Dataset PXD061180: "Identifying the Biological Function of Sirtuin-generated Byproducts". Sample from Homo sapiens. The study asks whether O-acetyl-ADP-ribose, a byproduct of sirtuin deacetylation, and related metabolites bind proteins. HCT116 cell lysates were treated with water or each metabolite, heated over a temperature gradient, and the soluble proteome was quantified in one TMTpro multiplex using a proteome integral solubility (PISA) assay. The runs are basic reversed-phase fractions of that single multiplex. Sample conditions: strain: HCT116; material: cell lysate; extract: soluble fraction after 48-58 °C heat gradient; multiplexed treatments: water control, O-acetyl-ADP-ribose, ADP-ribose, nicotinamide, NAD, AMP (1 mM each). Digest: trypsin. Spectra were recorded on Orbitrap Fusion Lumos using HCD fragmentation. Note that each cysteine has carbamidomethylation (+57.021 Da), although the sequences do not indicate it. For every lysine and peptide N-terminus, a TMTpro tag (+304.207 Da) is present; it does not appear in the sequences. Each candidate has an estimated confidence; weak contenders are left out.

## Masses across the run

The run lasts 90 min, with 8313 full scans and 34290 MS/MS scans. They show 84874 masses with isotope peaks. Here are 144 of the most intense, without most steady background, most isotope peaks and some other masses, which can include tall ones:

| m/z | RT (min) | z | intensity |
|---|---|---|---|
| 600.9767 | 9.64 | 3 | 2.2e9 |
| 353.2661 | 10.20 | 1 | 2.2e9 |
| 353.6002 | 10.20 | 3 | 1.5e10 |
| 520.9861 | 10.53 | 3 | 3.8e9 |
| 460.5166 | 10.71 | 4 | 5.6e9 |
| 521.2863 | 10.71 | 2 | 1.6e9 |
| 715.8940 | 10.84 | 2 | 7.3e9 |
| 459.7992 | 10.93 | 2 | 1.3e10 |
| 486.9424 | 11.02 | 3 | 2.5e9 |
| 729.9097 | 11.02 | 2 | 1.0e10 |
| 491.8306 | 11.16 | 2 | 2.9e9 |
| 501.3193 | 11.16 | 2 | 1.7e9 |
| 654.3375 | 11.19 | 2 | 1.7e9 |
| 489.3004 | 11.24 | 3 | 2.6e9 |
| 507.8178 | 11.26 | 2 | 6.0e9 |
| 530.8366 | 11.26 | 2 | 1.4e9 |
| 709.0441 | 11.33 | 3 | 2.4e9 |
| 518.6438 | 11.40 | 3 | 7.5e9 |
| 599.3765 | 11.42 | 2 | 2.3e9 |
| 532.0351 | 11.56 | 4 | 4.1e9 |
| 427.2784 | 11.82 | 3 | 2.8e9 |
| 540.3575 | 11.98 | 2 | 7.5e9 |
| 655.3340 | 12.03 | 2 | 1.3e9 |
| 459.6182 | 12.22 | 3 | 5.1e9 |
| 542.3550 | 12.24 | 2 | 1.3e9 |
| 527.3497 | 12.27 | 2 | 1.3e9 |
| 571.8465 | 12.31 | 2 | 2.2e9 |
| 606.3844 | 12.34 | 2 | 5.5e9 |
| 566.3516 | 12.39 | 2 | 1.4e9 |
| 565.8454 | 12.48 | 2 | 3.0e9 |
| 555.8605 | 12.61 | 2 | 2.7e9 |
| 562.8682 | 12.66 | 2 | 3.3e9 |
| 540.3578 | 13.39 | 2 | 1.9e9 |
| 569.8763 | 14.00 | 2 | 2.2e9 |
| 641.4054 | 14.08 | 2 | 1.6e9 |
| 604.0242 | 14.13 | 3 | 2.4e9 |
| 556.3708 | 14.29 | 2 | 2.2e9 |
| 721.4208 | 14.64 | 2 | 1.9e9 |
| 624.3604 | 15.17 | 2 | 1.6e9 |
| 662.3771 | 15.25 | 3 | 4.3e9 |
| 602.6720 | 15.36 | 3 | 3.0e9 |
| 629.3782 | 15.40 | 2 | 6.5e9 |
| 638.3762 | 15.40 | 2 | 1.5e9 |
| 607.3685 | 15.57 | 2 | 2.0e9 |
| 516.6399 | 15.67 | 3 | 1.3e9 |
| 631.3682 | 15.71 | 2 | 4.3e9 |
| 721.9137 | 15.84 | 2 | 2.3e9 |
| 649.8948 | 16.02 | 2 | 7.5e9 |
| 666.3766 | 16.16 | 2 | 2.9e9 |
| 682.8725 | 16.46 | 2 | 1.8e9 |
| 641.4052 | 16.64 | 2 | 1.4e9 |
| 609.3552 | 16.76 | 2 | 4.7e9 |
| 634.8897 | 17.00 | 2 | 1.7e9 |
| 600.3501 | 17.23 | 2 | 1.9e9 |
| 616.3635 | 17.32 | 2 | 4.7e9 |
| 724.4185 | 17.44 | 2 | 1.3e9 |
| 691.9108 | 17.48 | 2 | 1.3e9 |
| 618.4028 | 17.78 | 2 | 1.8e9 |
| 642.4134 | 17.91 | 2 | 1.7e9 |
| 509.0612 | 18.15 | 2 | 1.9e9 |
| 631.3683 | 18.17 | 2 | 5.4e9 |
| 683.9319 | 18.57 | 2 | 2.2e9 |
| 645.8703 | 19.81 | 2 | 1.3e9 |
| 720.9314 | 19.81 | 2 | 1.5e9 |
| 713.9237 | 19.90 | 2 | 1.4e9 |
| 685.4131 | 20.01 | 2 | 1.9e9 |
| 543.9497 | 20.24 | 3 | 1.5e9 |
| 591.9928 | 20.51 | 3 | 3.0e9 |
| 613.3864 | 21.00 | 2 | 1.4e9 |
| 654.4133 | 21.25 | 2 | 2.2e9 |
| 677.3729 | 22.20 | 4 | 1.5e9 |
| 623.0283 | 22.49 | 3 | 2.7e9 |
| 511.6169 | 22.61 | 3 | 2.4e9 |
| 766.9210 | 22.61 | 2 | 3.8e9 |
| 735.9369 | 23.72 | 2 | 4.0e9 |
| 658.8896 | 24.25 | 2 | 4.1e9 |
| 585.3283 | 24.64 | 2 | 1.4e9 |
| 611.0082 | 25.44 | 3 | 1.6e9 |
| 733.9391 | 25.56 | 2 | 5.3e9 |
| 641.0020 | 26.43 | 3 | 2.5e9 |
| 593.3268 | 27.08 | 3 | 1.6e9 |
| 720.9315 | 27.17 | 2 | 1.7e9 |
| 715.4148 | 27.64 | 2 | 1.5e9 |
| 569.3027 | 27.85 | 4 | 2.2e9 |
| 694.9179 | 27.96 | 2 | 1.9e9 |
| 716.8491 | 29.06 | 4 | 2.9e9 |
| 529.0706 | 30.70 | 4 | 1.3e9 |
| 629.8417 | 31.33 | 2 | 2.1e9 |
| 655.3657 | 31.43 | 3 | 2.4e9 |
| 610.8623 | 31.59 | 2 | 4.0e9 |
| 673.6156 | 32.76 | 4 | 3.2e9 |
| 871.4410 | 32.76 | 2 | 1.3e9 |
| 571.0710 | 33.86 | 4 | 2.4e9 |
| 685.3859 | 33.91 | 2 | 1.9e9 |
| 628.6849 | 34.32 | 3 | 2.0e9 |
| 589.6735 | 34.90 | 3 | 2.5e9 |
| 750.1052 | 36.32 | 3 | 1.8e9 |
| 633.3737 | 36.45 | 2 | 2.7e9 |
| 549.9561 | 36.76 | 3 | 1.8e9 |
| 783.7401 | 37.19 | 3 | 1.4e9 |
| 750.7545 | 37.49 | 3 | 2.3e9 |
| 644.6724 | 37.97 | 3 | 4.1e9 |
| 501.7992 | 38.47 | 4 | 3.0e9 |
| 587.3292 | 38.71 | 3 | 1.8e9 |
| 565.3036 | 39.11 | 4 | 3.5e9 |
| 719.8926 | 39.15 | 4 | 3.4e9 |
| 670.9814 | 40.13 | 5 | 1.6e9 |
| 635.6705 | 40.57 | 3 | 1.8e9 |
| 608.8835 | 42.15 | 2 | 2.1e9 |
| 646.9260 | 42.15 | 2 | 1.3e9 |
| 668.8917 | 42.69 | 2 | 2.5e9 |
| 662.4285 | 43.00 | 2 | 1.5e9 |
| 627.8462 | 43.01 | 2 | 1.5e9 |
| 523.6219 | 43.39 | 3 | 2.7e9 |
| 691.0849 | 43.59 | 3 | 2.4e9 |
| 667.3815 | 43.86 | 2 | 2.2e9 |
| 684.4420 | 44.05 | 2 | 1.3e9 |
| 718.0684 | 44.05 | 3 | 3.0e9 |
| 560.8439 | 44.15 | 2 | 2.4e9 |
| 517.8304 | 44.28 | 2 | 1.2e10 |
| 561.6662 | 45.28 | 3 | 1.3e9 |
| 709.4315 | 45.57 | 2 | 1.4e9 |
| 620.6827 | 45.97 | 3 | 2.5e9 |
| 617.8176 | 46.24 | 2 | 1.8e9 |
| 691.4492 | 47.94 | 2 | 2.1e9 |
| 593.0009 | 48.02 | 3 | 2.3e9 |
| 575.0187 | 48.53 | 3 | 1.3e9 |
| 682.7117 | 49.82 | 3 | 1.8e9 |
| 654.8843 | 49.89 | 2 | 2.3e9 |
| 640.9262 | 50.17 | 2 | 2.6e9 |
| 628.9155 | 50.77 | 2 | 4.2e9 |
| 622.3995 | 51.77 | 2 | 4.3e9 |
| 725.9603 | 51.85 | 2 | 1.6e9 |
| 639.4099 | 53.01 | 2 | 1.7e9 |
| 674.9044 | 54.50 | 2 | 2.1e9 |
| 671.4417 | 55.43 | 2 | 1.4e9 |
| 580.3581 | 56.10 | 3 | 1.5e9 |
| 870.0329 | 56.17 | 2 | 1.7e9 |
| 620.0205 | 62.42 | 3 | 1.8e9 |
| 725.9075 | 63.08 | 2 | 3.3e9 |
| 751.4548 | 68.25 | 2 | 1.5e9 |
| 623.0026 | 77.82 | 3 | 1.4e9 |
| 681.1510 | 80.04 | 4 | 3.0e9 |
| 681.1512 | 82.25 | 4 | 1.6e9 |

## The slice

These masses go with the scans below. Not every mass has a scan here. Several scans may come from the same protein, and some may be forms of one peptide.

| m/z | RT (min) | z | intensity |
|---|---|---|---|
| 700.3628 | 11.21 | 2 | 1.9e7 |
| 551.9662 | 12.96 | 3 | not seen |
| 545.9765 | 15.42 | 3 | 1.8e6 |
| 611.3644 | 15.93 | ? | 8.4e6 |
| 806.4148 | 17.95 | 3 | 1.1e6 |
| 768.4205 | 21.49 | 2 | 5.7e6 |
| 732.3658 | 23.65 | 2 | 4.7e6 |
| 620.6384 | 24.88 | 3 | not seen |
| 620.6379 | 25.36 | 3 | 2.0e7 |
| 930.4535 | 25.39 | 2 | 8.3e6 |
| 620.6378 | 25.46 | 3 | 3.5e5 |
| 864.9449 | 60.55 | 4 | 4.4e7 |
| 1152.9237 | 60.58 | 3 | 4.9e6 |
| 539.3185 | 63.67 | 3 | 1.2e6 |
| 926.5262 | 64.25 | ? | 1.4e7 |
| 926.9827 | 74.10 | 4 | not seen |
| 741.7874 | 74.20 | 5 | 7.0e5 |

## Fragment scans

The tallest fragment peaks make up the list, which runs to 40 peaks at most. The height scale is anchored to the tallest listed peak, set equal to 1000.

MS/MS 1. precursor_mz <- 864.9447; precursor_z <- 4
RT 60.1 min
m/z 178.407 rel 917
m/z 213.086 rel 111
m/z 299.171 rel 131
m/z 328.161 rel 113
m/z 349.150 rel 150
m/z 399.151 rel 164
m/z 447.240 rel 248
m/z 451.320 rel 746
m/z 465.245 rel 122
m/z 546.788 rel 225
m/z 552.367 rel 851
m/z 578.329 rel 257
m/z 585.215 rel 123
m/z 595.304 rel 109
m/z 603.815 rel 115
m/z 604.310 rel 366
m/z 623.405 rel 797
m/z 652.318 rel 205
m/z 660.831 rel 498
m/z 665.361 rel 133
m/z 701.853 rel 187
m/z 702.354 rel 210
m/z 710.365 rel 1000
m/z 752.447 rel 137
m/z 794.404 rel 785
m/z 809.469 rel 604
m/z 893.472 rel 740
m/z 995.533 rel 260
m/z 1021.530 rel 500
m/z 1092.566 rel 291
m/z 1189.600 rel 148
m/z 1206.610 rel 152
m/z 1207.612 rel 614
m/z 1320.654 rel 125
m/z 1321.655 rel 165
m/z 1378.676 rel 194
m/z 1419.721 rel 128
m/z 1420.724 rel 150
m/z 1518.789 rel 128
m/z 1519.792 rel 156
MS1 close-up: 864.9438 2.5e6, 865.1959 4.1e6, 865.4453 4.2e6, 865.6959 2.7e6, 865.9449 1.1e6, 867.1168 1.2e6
Explained peaks: y1+ +K = 451.320, y2+ +T = 552.367, y3+ +A = 623.405, y4+ +E = 752.447, y5+ +G = 809.469, y7+ +GE = 995.533, y9+ +PD = 1207.612, y9++ = 604.310, y10+ +N = 1321.655, y11+ +G = 1378.676, b1+ +C = 465.245, b2+ +I = 578.329, b3+ +S = 665.361, b4+ +E = 794.404, b5+ +V = 893.472, b6+ +Q = 1021.530, b7+ +A = 1092.566, b8+ +N = 1206.610, b9+ +N = 1320.654, b10+ +V = 1419.721, b11+ +V = 1518.789, y9-H2O++ = 595.304, int. PD = 213.086, int. VQA = 299.171, int. NNV = 328.161, int. GQY = 349.150, int. PDGE = 399.151, int. PDGEGE = 585.215, b10+ 13C = 1420.724, b11+ 13C = 1519.792
Plausible peptides:
#1 CISEVQANNVVLGQYVGNPDGEGEATK: 99%
From: Glucose-6-phosphate 1-dehydrogenase (G6PD, P11413)

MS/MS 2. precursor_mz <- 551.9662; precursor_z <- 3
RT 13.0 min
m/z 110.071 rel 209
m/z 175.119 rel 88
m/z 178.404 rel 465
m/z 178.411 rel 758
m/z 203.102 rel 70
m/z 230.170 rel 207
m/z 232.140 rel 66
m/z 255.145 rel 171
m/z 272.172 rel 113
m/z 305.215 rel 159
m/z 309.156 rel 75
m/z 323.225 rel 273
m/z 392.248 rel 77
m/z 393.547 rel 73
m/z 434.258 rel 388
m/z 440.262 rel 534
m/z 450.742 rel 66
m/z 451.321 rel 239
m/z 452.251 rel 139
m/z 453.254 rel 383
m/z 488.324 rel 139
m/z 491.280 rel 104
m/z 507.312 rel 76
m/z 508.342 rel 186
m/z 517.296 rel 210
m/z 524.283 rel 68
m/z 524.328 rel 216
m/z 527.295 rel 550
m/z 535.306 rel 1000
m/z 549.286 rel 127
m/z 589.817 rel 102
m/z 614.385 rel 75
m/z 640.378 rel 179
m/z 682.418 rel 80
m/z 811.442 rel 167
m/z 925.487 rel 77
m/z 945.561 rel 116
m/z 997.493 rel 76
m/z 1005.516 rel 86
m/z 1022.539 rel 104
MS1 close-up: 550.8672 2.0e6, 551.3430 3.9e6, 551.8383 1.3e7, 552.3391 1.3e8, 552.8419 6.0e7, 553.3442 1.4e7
Explained peaks: y1+ +R = 175.119, y2+ +P = 272.172, y4+ +PA = 440.262, y5+ +S = 527.295, y6+ +L = 640.378, y8+ +GN = 811.442, y9+ +N = 925.487, y10+ +P = 1022.539, b1+ +E = 434.258, b2+ +T = 535.306, y2-NH3+ = 255.145, y10-NH3+ = 1005.516, b2-H2O+ = 517.296, b7-NH3+ = 997.493, a2+ = 507.312, int. PPN = 309.156, tag ion = 305.215
Plausible peptides:
#1 ETPPNGNLSPAPR: 99%
From: Protein PRRC2A (PRRC2A, P48634)

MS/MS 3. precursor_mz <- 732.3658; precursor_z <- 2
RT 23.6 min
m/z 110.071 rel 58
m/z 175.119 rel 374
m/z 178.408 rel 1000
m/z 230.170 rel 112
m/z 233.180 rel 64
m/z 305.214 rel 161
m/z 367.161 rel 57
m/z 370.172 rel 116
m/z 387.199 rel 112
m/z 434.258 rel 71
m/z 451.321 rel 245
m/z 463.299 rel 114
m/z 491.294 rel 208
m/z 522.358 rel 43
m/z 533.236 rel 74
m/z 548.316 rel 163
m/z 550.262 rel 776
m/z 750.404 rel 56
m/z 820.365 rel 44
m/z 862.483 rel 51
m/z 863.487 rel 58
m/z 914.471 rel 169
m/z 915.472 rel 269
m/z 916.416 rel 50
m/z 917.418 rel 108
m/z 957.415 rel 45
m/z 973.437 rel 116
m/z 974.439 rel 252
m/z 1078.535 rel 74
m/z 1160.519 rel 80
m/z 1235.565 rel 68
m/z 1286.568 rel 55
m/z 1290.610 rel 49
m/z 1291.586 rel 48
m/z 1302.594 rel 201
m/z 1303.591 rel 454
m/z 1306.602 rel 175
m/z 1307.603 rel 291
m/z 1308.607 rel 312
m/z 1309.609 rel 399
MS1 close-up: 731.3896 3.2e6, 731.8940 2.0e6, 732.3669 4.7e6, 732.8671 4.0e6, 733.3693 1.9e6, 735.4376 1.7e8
Explained peaks: y1+ +R = 175.119, y3+ +PD = 387.199, y4+ +Y = 550.262, y8+ = 916.416, y9+ +G = 973.437, b1+ +W = 491.294, b2+ +G = 548.316, b6+ = 914.471, y3-NH3+ = 370.172, y4-NH3+ = 533.236, a1+ = 463.299, int. PPGD = 367.161, tag ion = 305.214
Plausible peptides:
#1 WGPPGDYPDR: 99%
From: Protein PRRC2A (PRRC2A, P48634)

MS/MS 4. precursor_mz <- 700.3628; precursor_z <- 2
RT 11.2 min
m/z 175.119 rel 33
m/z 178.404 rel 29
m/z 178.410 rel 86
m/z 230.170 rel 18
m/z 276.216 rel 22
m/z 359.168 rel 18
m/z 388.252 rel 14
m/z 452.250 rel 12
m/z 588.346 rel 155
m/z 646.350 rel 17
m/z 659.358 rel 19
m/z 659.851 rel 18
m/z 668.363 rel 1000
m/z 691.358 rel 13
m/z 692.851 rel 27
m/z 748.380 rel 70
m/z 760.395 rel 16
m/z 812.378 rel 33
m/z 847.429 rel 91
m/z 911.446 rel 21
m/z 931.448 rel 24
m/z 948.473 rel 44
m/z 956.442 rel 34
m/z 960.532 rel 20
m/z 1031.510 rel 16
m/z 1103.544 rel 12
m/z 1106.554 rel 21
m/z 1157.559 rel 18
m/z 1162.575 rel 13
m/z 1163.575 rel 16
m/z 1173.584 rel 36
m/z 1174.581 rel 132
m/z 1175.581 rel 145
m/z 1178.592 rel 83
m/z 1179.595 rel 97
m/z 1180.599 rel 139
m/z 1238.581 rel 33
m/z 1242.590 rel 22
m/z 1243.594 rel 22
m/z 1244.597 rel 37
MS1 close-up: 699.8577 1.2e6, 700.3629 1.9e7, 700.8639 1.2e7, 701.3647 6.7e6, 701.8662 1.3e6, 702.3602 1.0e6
Explained peaks: y1+ +R = 175.119, y5+ = 588.346, y7+ +GD = 760.395, y8+ +S = 847.429, y9+ +T = 948.473, b1+ +M(ox) = 452.250, b5+ = 812.378, b6+ +V = 911.446, y3-NH3+ = 359.168, y9-NH3+ = 931.448, b5-CH4SO+ = 748.380, b7-CH4SO+ = 960.532, precursor-CH4SO++ = 668.363, precursor-H2O++ = 691.358
Plausible peptides:
#1 M(ox)TSGDVLSNR: 99%
From: Golgi-resident adenosine 3',5'-bisphosphate 3'-phosphatase (BPNT2, Q9NX62)

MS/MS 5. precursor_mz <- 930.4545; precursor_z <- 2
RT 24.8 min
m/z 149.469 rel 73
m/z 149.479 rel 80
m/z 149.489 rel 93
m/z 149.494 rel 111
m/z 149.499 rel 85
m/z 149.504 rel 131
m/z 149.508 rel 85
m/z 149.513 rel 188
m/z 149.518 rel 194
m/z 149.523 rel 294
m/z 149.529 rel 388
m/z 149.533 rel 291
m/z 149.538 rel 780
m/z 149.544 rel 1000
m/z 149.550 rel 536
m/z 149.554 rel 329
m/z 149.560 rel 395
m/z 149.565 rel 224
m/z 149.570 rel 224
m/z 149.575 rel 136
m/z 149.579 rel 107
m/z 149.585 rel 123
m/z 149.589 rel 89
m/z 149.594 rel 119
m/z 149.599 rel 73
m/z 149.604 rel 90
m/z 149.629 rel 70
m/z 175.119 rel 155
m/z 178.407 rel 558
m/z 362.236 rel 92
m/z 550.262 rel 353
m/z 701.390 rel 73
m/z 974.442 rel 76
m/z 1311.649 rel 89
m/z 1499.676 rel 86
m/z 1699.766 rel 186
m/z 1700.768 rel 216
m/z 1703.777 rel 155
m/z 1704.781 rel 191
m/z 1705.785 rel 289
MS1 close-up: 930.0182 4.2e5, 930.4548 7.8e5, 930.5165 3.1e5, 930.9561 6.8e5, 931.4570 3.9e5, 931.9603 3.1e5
Explained peaks: y1+ +R = 175.119, y4+ +YPD = 550.262, b1+ +G = 362.236, b5+ = 701.390
Plausible peptides:
#1 GPAGNWGPPGDYPDR: 90%
From: Protein PRRC2A (PRRC2A, P48634)

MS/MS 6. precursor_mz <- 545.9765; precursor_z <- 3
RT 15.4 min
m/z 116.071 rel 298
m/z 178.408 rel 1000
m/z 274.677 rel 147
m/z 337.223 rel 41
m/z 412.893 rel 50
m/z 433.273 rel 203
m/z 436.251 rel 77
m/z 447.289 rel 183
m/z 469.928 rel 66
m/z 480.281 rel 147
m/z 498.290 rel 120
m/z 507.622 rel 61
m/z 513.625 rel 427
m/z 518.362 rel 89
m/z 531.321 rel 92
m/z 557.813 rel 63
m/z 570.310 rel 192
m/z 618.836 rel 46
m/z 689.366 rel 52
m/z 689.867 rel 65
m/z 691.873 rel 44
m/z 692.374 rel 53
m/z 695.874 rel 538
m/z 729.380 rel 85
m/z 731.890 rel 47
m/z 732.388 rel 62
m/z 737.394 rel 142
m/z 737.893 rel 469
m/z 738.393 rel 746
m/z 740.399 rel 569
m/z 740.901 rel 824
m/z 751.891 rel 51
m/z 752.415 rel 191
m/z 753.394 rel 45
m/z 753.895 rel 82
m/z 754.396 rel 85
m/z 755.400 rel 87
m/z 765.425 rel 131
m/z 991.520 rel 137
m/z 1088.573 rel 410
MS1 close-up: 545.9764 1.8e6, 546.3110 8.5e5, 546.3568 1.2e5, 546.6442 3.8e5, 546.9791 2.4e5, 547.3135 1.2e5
Explained peaks: y1+ +P = 116.071, y5+ = 480.281, y7+ +ER = 765.425, y9+ +PE = 991.520, y10+ +P = 1088.573, b2++ +SR = 274.677, b5++ +PPE = 436.251, b2-NH3+ = 531.321, b7-NH3++ = 570.310, b8-NH3++ = 618.836, b10-NH3++ = 695.874, b11-NH3++ = 752.415
Plausible peptides:
#1 SRPPEERPPGLP: 80%
From: Protein PRRC2A (PRRC2A, P48634), if the peptide is right

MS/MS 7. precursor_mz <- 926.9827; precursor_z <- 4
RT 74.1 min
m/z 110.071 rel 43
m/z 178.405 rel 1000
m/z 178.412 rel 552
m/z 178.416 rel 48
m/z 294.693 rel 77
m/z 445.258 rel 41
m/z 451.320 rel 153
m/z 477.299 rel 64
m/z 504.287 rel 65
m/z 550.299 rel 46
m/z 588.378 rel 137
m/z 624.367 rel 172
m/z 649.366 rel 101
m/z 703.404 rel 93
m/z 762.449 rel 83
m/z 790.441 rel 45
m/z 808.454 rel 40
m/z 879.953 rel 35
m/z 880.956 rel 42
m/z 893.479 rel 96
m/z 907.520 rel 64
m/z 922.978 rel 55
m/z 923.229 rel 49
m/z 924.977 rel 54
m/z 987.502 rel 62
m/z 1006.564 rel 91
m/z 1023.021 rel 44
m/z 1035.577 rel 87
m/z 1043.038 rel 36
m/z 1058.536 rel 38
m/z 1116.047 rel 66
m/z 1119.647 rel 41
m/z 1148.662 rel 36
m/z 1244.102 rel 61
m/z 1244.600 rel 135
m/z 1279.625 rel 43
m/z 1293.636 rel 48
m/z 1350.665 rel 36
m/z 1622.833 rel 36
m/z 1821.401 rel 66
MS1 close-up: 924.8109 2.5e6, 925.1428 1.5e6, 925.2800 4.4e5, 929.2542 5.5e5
Explained peaks: y1+ +K = 451.320, y2+ +H = 588.378, y2++ = 294.693, y3+ +D = 703.404, y4+ +W(kyn) = 893.479, y5+ +L = 1006.564, y6+ +I = 1119.647, b2+ +TA = 477.299, b3+ +F = 624.367, b5+ +PS = 808.454, b6+ +V = 907.520, b7+ +Q = 1035.577, b8+ +I = 1148.662, b13++ = 879.953, b20++ = 1244.102, b21++ +V = 1293.636, b5-H2O+ = 790.441, immonium H = 110.071, b20++ 13C = 1244.600
Plausible peptides:
#1 TAFPSVQINTEEHVDAADQEVILW(kyn)DHK: 90%
From: Golgi-resident adenosine 3',5'-bisphosphate 3'-phosphatase (BPNT2, Q9NX62)

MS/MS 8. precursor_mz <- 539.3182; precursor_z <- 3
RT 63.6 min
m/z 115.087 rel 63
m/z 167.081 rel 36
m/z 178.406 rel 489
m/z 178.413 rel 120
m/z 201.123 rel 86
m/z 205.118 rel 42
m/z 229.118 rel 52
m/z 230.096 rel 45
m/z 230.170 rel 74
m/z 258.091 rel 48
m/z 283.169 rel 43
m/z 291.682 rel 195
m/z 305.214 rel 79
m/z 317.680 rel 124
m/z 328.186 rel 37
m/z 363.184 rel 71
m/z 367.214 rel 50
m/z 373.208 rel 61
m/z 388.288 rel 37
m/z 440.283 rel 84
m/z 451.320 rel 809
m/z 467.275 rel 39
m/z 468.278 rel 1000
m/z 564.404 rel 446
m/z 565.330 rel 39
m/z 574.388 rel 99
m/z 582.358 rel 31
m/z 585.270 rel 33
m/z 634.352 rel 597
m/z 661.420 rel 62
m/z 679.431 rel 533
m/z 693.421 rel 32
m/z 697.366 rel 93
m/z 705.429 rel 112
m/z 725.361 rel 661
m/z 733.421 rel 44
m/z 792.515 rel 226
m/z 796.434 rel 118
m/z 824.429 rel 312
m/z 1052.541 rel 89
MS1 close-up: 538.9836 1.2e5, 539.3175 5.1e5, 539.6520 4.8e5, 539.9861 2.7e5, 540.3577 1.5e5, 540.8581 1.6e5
Explained peaks: y1+ +K = 451.320, y2+ +L = 564.404, y3+ +D = 679.431, y4+ +L = 792.515, b1+ +Y = 468.278, b2+ +P = 565.330, b3+ +C = 725.361, b4+ +V = 824.429, b6+ +LD = 1052.541, y3-H2O+ = 661.420, a1+ = 440.283, a3+ = 697.366, a4+ = 796.434, int. LD-CO = 201.123, int. LD = 229.118, int. PC-CO = 230.096, int. PC = 258.091, int. VLD = 328.186, int. PCVLD = 585.270, tag ion = 305.214
Plausible peptides:
#1 YPCVLDLK: 99%
From: Inositol hexakisphosphate kinase 1 (IP6K1, Q92551)

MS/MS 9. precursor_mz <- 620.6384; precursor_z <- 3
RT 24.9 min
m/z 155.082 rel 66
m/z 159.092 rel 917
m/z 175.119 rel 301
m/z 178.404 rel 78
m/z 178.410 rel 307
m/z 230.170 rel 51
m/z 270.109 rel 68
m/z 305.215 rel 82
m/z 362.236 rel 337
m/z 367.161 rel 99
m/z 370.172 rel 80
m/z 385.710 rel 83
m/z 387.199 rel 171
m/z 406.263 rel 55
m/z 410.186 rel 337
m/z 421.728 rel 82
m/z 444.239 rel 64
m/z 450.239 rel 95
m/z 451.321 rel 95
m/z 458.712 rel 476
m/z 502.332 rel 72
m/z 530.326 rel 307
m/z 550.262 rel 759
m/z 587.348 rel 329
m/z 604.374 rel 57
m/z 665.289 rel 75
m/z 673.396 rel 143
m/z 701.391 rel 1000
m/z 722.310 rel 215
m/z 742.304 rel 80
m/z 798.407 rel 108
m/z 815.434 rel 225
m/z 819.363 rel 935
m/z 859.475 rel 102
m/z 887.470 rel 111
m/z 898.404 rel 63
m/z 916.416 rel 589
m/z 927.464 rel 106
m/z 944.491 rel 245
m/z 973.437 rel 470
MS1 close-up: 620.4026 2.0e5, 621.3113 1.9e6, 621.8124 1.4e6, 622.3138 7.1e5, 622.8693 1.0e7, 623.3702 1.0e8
The same neutral mass as scan 5, at another charge and at about the same time. Shared peaks include that scan's b1+, b5+, y1+ and y4+.
Explained peaks: y1+ +R = 175.119, y3+ +PD = 387.199, y4+ +Y = 550.262, y5+ +D = 665.289, y6+ +G = 722.310, y7+ +P = 819.363, y7++ = 410.186, y8+ +P = 916.416, y8++ = 458.712, y9+ +G = 973.437, b1+ +G = 362.236, b3+ +PA = 530.326, b4+ +G = 587.348, b5+ +N = 701.391, b6+ +W = 887.470, b7+ +G = 944.491, y3-NH3+ = 370.172, y8-H2O+ = 898.404, b7-NH3+ = 927.464, a3+ = 502.332, a5+ = 673.396, a6+ = 859.475, int. GP = 155.082, int. PGD = 270.109, int. PPGD = 367.161, immonium W = 159.092, tag ion = 305.215
Plausible peptides:
#1 GPAGNWGPPGDYPDR: 99%
From: Protein PRRC2A (PRRC2A, P48634)

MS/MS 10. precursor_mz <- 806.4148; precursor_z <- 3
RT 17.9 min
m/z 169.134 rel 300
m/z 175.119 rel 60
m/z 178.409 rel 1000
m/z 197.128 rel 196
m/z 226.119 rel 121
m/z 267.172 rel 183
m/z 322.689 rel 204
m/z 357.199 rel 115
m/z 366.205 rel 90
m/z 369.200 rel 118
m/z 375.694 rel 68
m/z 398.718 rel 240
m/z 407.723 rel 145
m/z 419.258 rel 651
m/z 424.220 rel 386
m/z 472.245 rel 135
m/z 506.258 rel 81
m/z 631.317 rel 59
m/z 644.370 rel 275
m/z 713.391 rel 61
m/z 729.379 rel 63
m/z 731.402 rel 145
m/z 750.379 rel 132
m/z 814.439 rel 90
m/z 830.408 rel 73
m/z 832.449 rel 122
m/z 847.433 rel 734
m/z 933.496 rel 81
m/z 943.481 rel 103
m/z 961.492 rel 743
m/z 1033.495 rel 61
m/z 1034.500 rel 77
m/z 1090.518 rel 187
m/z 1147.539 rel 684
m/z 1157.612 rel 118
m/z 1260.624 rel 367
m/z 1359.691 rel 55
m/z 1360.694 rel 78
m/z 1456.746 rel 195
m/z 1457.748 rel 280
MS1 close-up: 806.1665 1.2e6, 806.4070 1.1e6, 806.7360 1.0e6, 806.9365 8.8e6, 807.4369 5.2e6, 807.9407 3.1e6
Explained peaks: y1+ +R = 175.119, y3+ +GH = 369.200, y4+ +H = 506.258, y6+ +PF = 750.379, y6++ = 375.694, y7+ +P = 847.433, y7++ = 424.220, y9+ +GE = 1033.495, y10+ +G = 1090.518, y11+ +G = 1147.539, y12+ +L = 1260.624, y13+ +V = 1359.691, y14+ +P = 1456.746, b1+ +N = 419.258, b3+ +PQ = 644.370, b4+ +S = 731.402, b5+ +T = 832.449, b6+ +E = 961.492, b8+ +PV = 1157.612, y7-NH3+ = 830.408, b4-H2O+ = 713.391, b5-H2O+ = 814.439, b6-H2O+ = 943.481, a6+ = 933.496, int. PV-CO = 169.134, int. PV = 197.128, int. PQ = 226.119, y9+ 13C = 1034.500, y13+ 13C = 1360.694, y14+ 13C = 1457.748
Plausible peptides:
#1 NPQSTEPVLGGGEPPFHGHR: 99%
From: Haloacid dehalogenase-like hydrolase domain-containing 5 (HDHD5, Q9BXW7)

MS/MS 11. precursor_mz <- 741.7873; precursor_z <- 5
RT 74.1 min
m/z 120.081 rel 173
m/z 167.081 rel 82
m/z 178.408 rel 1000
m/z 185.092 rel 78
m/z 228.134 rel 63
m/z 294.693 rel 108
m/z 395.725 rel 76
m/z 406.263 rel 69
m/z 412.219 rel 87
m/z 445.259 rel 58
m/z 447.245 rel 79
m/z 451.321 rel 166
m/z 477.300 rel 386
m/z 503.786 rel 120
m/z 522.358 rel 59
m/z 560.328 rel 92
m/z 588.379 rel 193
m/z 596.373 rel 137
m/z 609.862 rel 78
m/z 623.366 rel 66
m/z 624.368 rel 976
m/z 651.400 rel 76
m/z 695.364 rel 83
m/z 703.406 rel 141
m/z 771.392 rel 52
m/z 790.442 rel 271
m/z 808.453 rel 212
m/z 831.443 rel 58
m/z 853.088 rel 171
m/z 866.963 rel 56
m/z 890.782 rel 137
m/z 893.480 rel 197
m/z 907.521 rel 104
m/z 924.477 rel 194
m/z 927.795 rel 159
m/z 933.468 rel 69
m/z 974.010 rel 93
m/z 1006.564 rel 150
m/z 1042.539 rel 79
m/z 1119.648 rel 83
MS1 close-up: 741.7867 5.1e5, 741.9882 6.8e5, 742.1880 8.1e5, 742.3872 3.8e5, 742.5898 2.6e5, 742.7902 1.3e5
Same neutral mass as scan 7, at another charge and at about the same time. Recurring here: scan 7's b6+, y1+, y2+, y2++, y3+, y4+, y5+ and y6+.
Explained peaks: y1+ +K = 451.321, y2+ +H = 588.379, y2++ = 294.693, y3+ +D = 703.406, y4+ +W(kyn) = 893.480, y4++ = 447.245, y5+ +L = 1006.564, y5++ = 503.786, y6+ +I = 1119.648, y6++ = 560.328, y7++ +V = 609.862, y11++ = 831.443, y12++ +A = 866.963, y13++ +D = 924.477, y14++ +V = 974.010, y15++ +H = 1042.539, y15+++ = 695.364, y19+++ = 853.088, y20+++ +I = 890.782, y21+++ +Q = 933.468, b1+ +T = 406.263, b2+ +A = 477.300, b3+ +F = 624.368, b5+ +PS = 808.453, b6+ +V = 907.521, b5-H2O+ = 790.442, a3+ = 596.373, int. PS-H2O = 167.081, int. PS = 185.092, int. VQ = 228.134, int. PSVQ = 412.219, immonium F = 120.081
Plausible peptides:
#1 TAFPSVQINTEEHVDAADQEVILW(kyn)DHK: 90%
From: Golgi-resident adenosine 3',5'-bisphosphate 3'-phosphatase (BPNT2, Q9NX62)

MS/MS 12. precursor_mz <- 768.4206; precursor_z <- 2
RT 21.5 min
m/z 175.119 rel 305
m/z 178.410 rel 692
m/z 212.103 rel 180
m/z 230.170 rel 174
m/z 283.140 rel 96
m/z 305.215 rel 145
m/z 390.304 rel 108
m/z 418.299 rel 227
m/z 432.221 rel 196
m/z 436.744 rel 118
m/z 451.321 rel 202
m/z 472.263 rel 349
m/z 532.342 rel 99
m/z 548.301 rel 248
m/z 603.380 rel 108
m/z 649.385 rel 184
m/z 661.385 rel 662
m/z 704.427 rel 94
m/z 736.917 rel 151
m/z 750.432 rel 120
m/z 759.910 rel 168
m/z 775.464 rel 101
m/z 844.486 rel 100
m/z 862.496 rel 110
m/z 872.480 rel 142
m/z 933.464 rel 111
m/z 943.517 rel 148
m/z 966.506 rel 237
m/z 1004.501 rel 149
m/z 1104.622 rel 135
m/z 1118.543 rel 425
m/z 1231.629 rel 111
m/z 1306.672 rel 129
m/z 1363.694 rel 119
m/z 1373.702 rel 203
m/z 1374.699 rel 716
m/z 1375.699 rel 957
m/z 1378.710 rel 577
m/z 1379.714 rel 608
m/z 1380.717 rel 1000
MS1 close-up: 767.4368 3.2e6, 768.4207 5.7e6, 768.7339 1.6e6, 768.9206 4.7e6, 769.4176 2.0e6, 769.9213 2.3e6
Explained peaks: y1+ +R = 175.119, y3+ +QE = 432.221, y8+ = 933.464, y9+ +A = 1004.501, y10+ +N = 1118.543, b1+ +L = 418.299, b2+ +N = 532.342, b3+ +A = 603.380, b4+ +T = 704.427, b5+ +A = 775.464, b6+ +S = 862.496, b8+ +LE = 1104.622, b6-H2O+ = 844.486, a1+ = 390.304, precursor-NH3++ = 759.910, tag ion = 305.215
Plausible peptides:
#1 LNATASLEQER: 99%
From: Wolframin (WFS1, O76024)

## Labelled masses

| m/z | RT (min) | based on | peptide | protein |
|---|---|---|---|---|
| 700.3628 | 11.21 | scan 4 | M(ox)TSGDVLSNR | BPNT2 |
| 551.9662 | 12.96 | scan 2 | ETPPNGNLSPAPR | PRRC2A |
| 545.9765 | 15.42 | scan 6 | SRPPEERPPGLP (uncertain) | PRRC2A, if the peptide is right |
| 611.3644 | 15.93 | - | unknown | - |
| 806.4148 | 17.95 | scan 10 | NPQSTEPVLGGGEPPFHGHR | HDHD5 |
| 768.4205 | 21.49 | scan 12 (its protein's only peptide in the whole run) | LNATASLEQER | WFS1 (rests on one peptide) |
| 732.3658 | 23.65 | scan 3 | WGPPGDYPDR | PRRC2A |
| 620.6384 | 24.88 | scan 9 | GPAGNWGPPGDYPDR | PRRC2A |
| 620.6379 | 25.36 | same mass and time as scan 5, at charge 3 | GPAGNWGPPGDYPDR | PRRC2A |
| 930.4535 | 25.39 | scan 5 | GPAGNWGPPGDYPDR | PRRC2A |
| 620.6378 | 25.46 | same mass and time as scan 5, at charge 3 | GPAGNWGPPGDYPDR | PRRC2A |
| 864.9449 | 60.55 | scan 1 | CISEVQANNVVLGQYVGNPDGEGEATK | G6PD |
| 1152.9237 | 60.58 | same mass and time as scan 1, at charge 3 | CISEVQANNVVLGQYVGNPDGEGEATK | G6PD |
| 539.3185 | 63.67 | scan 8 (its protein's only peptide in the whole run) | YPCVLDLK | IP6K1 (rests on one peptide) |
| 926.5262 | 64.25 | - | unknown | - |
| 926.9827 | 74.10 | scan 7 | TAFPSVQINTEEHVDAADQEVILW(kyn)DHK | BPNT2 |
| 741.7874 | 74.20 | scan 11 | TAFPSVQINTEEHVDAADQEVILW(kyn)DHK | BPNT2 |

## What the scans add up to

- Scans 2, 3, 5 and 9: 3 peptides of Protein PRRC2A (PRRC2A, P48634). These scans cover residues 418-432 and 996-1008 of its 2157 residues. Scan 6 may belong here too.
- Scans 4, 7 and 11: 2 peptides of Golgi-resident adenosine 3',5'-bisphosphate 3'-phosphatase (BPNT2, Q9NX62). These scans cover residues 106-115 and 123-149 of its 359 residues.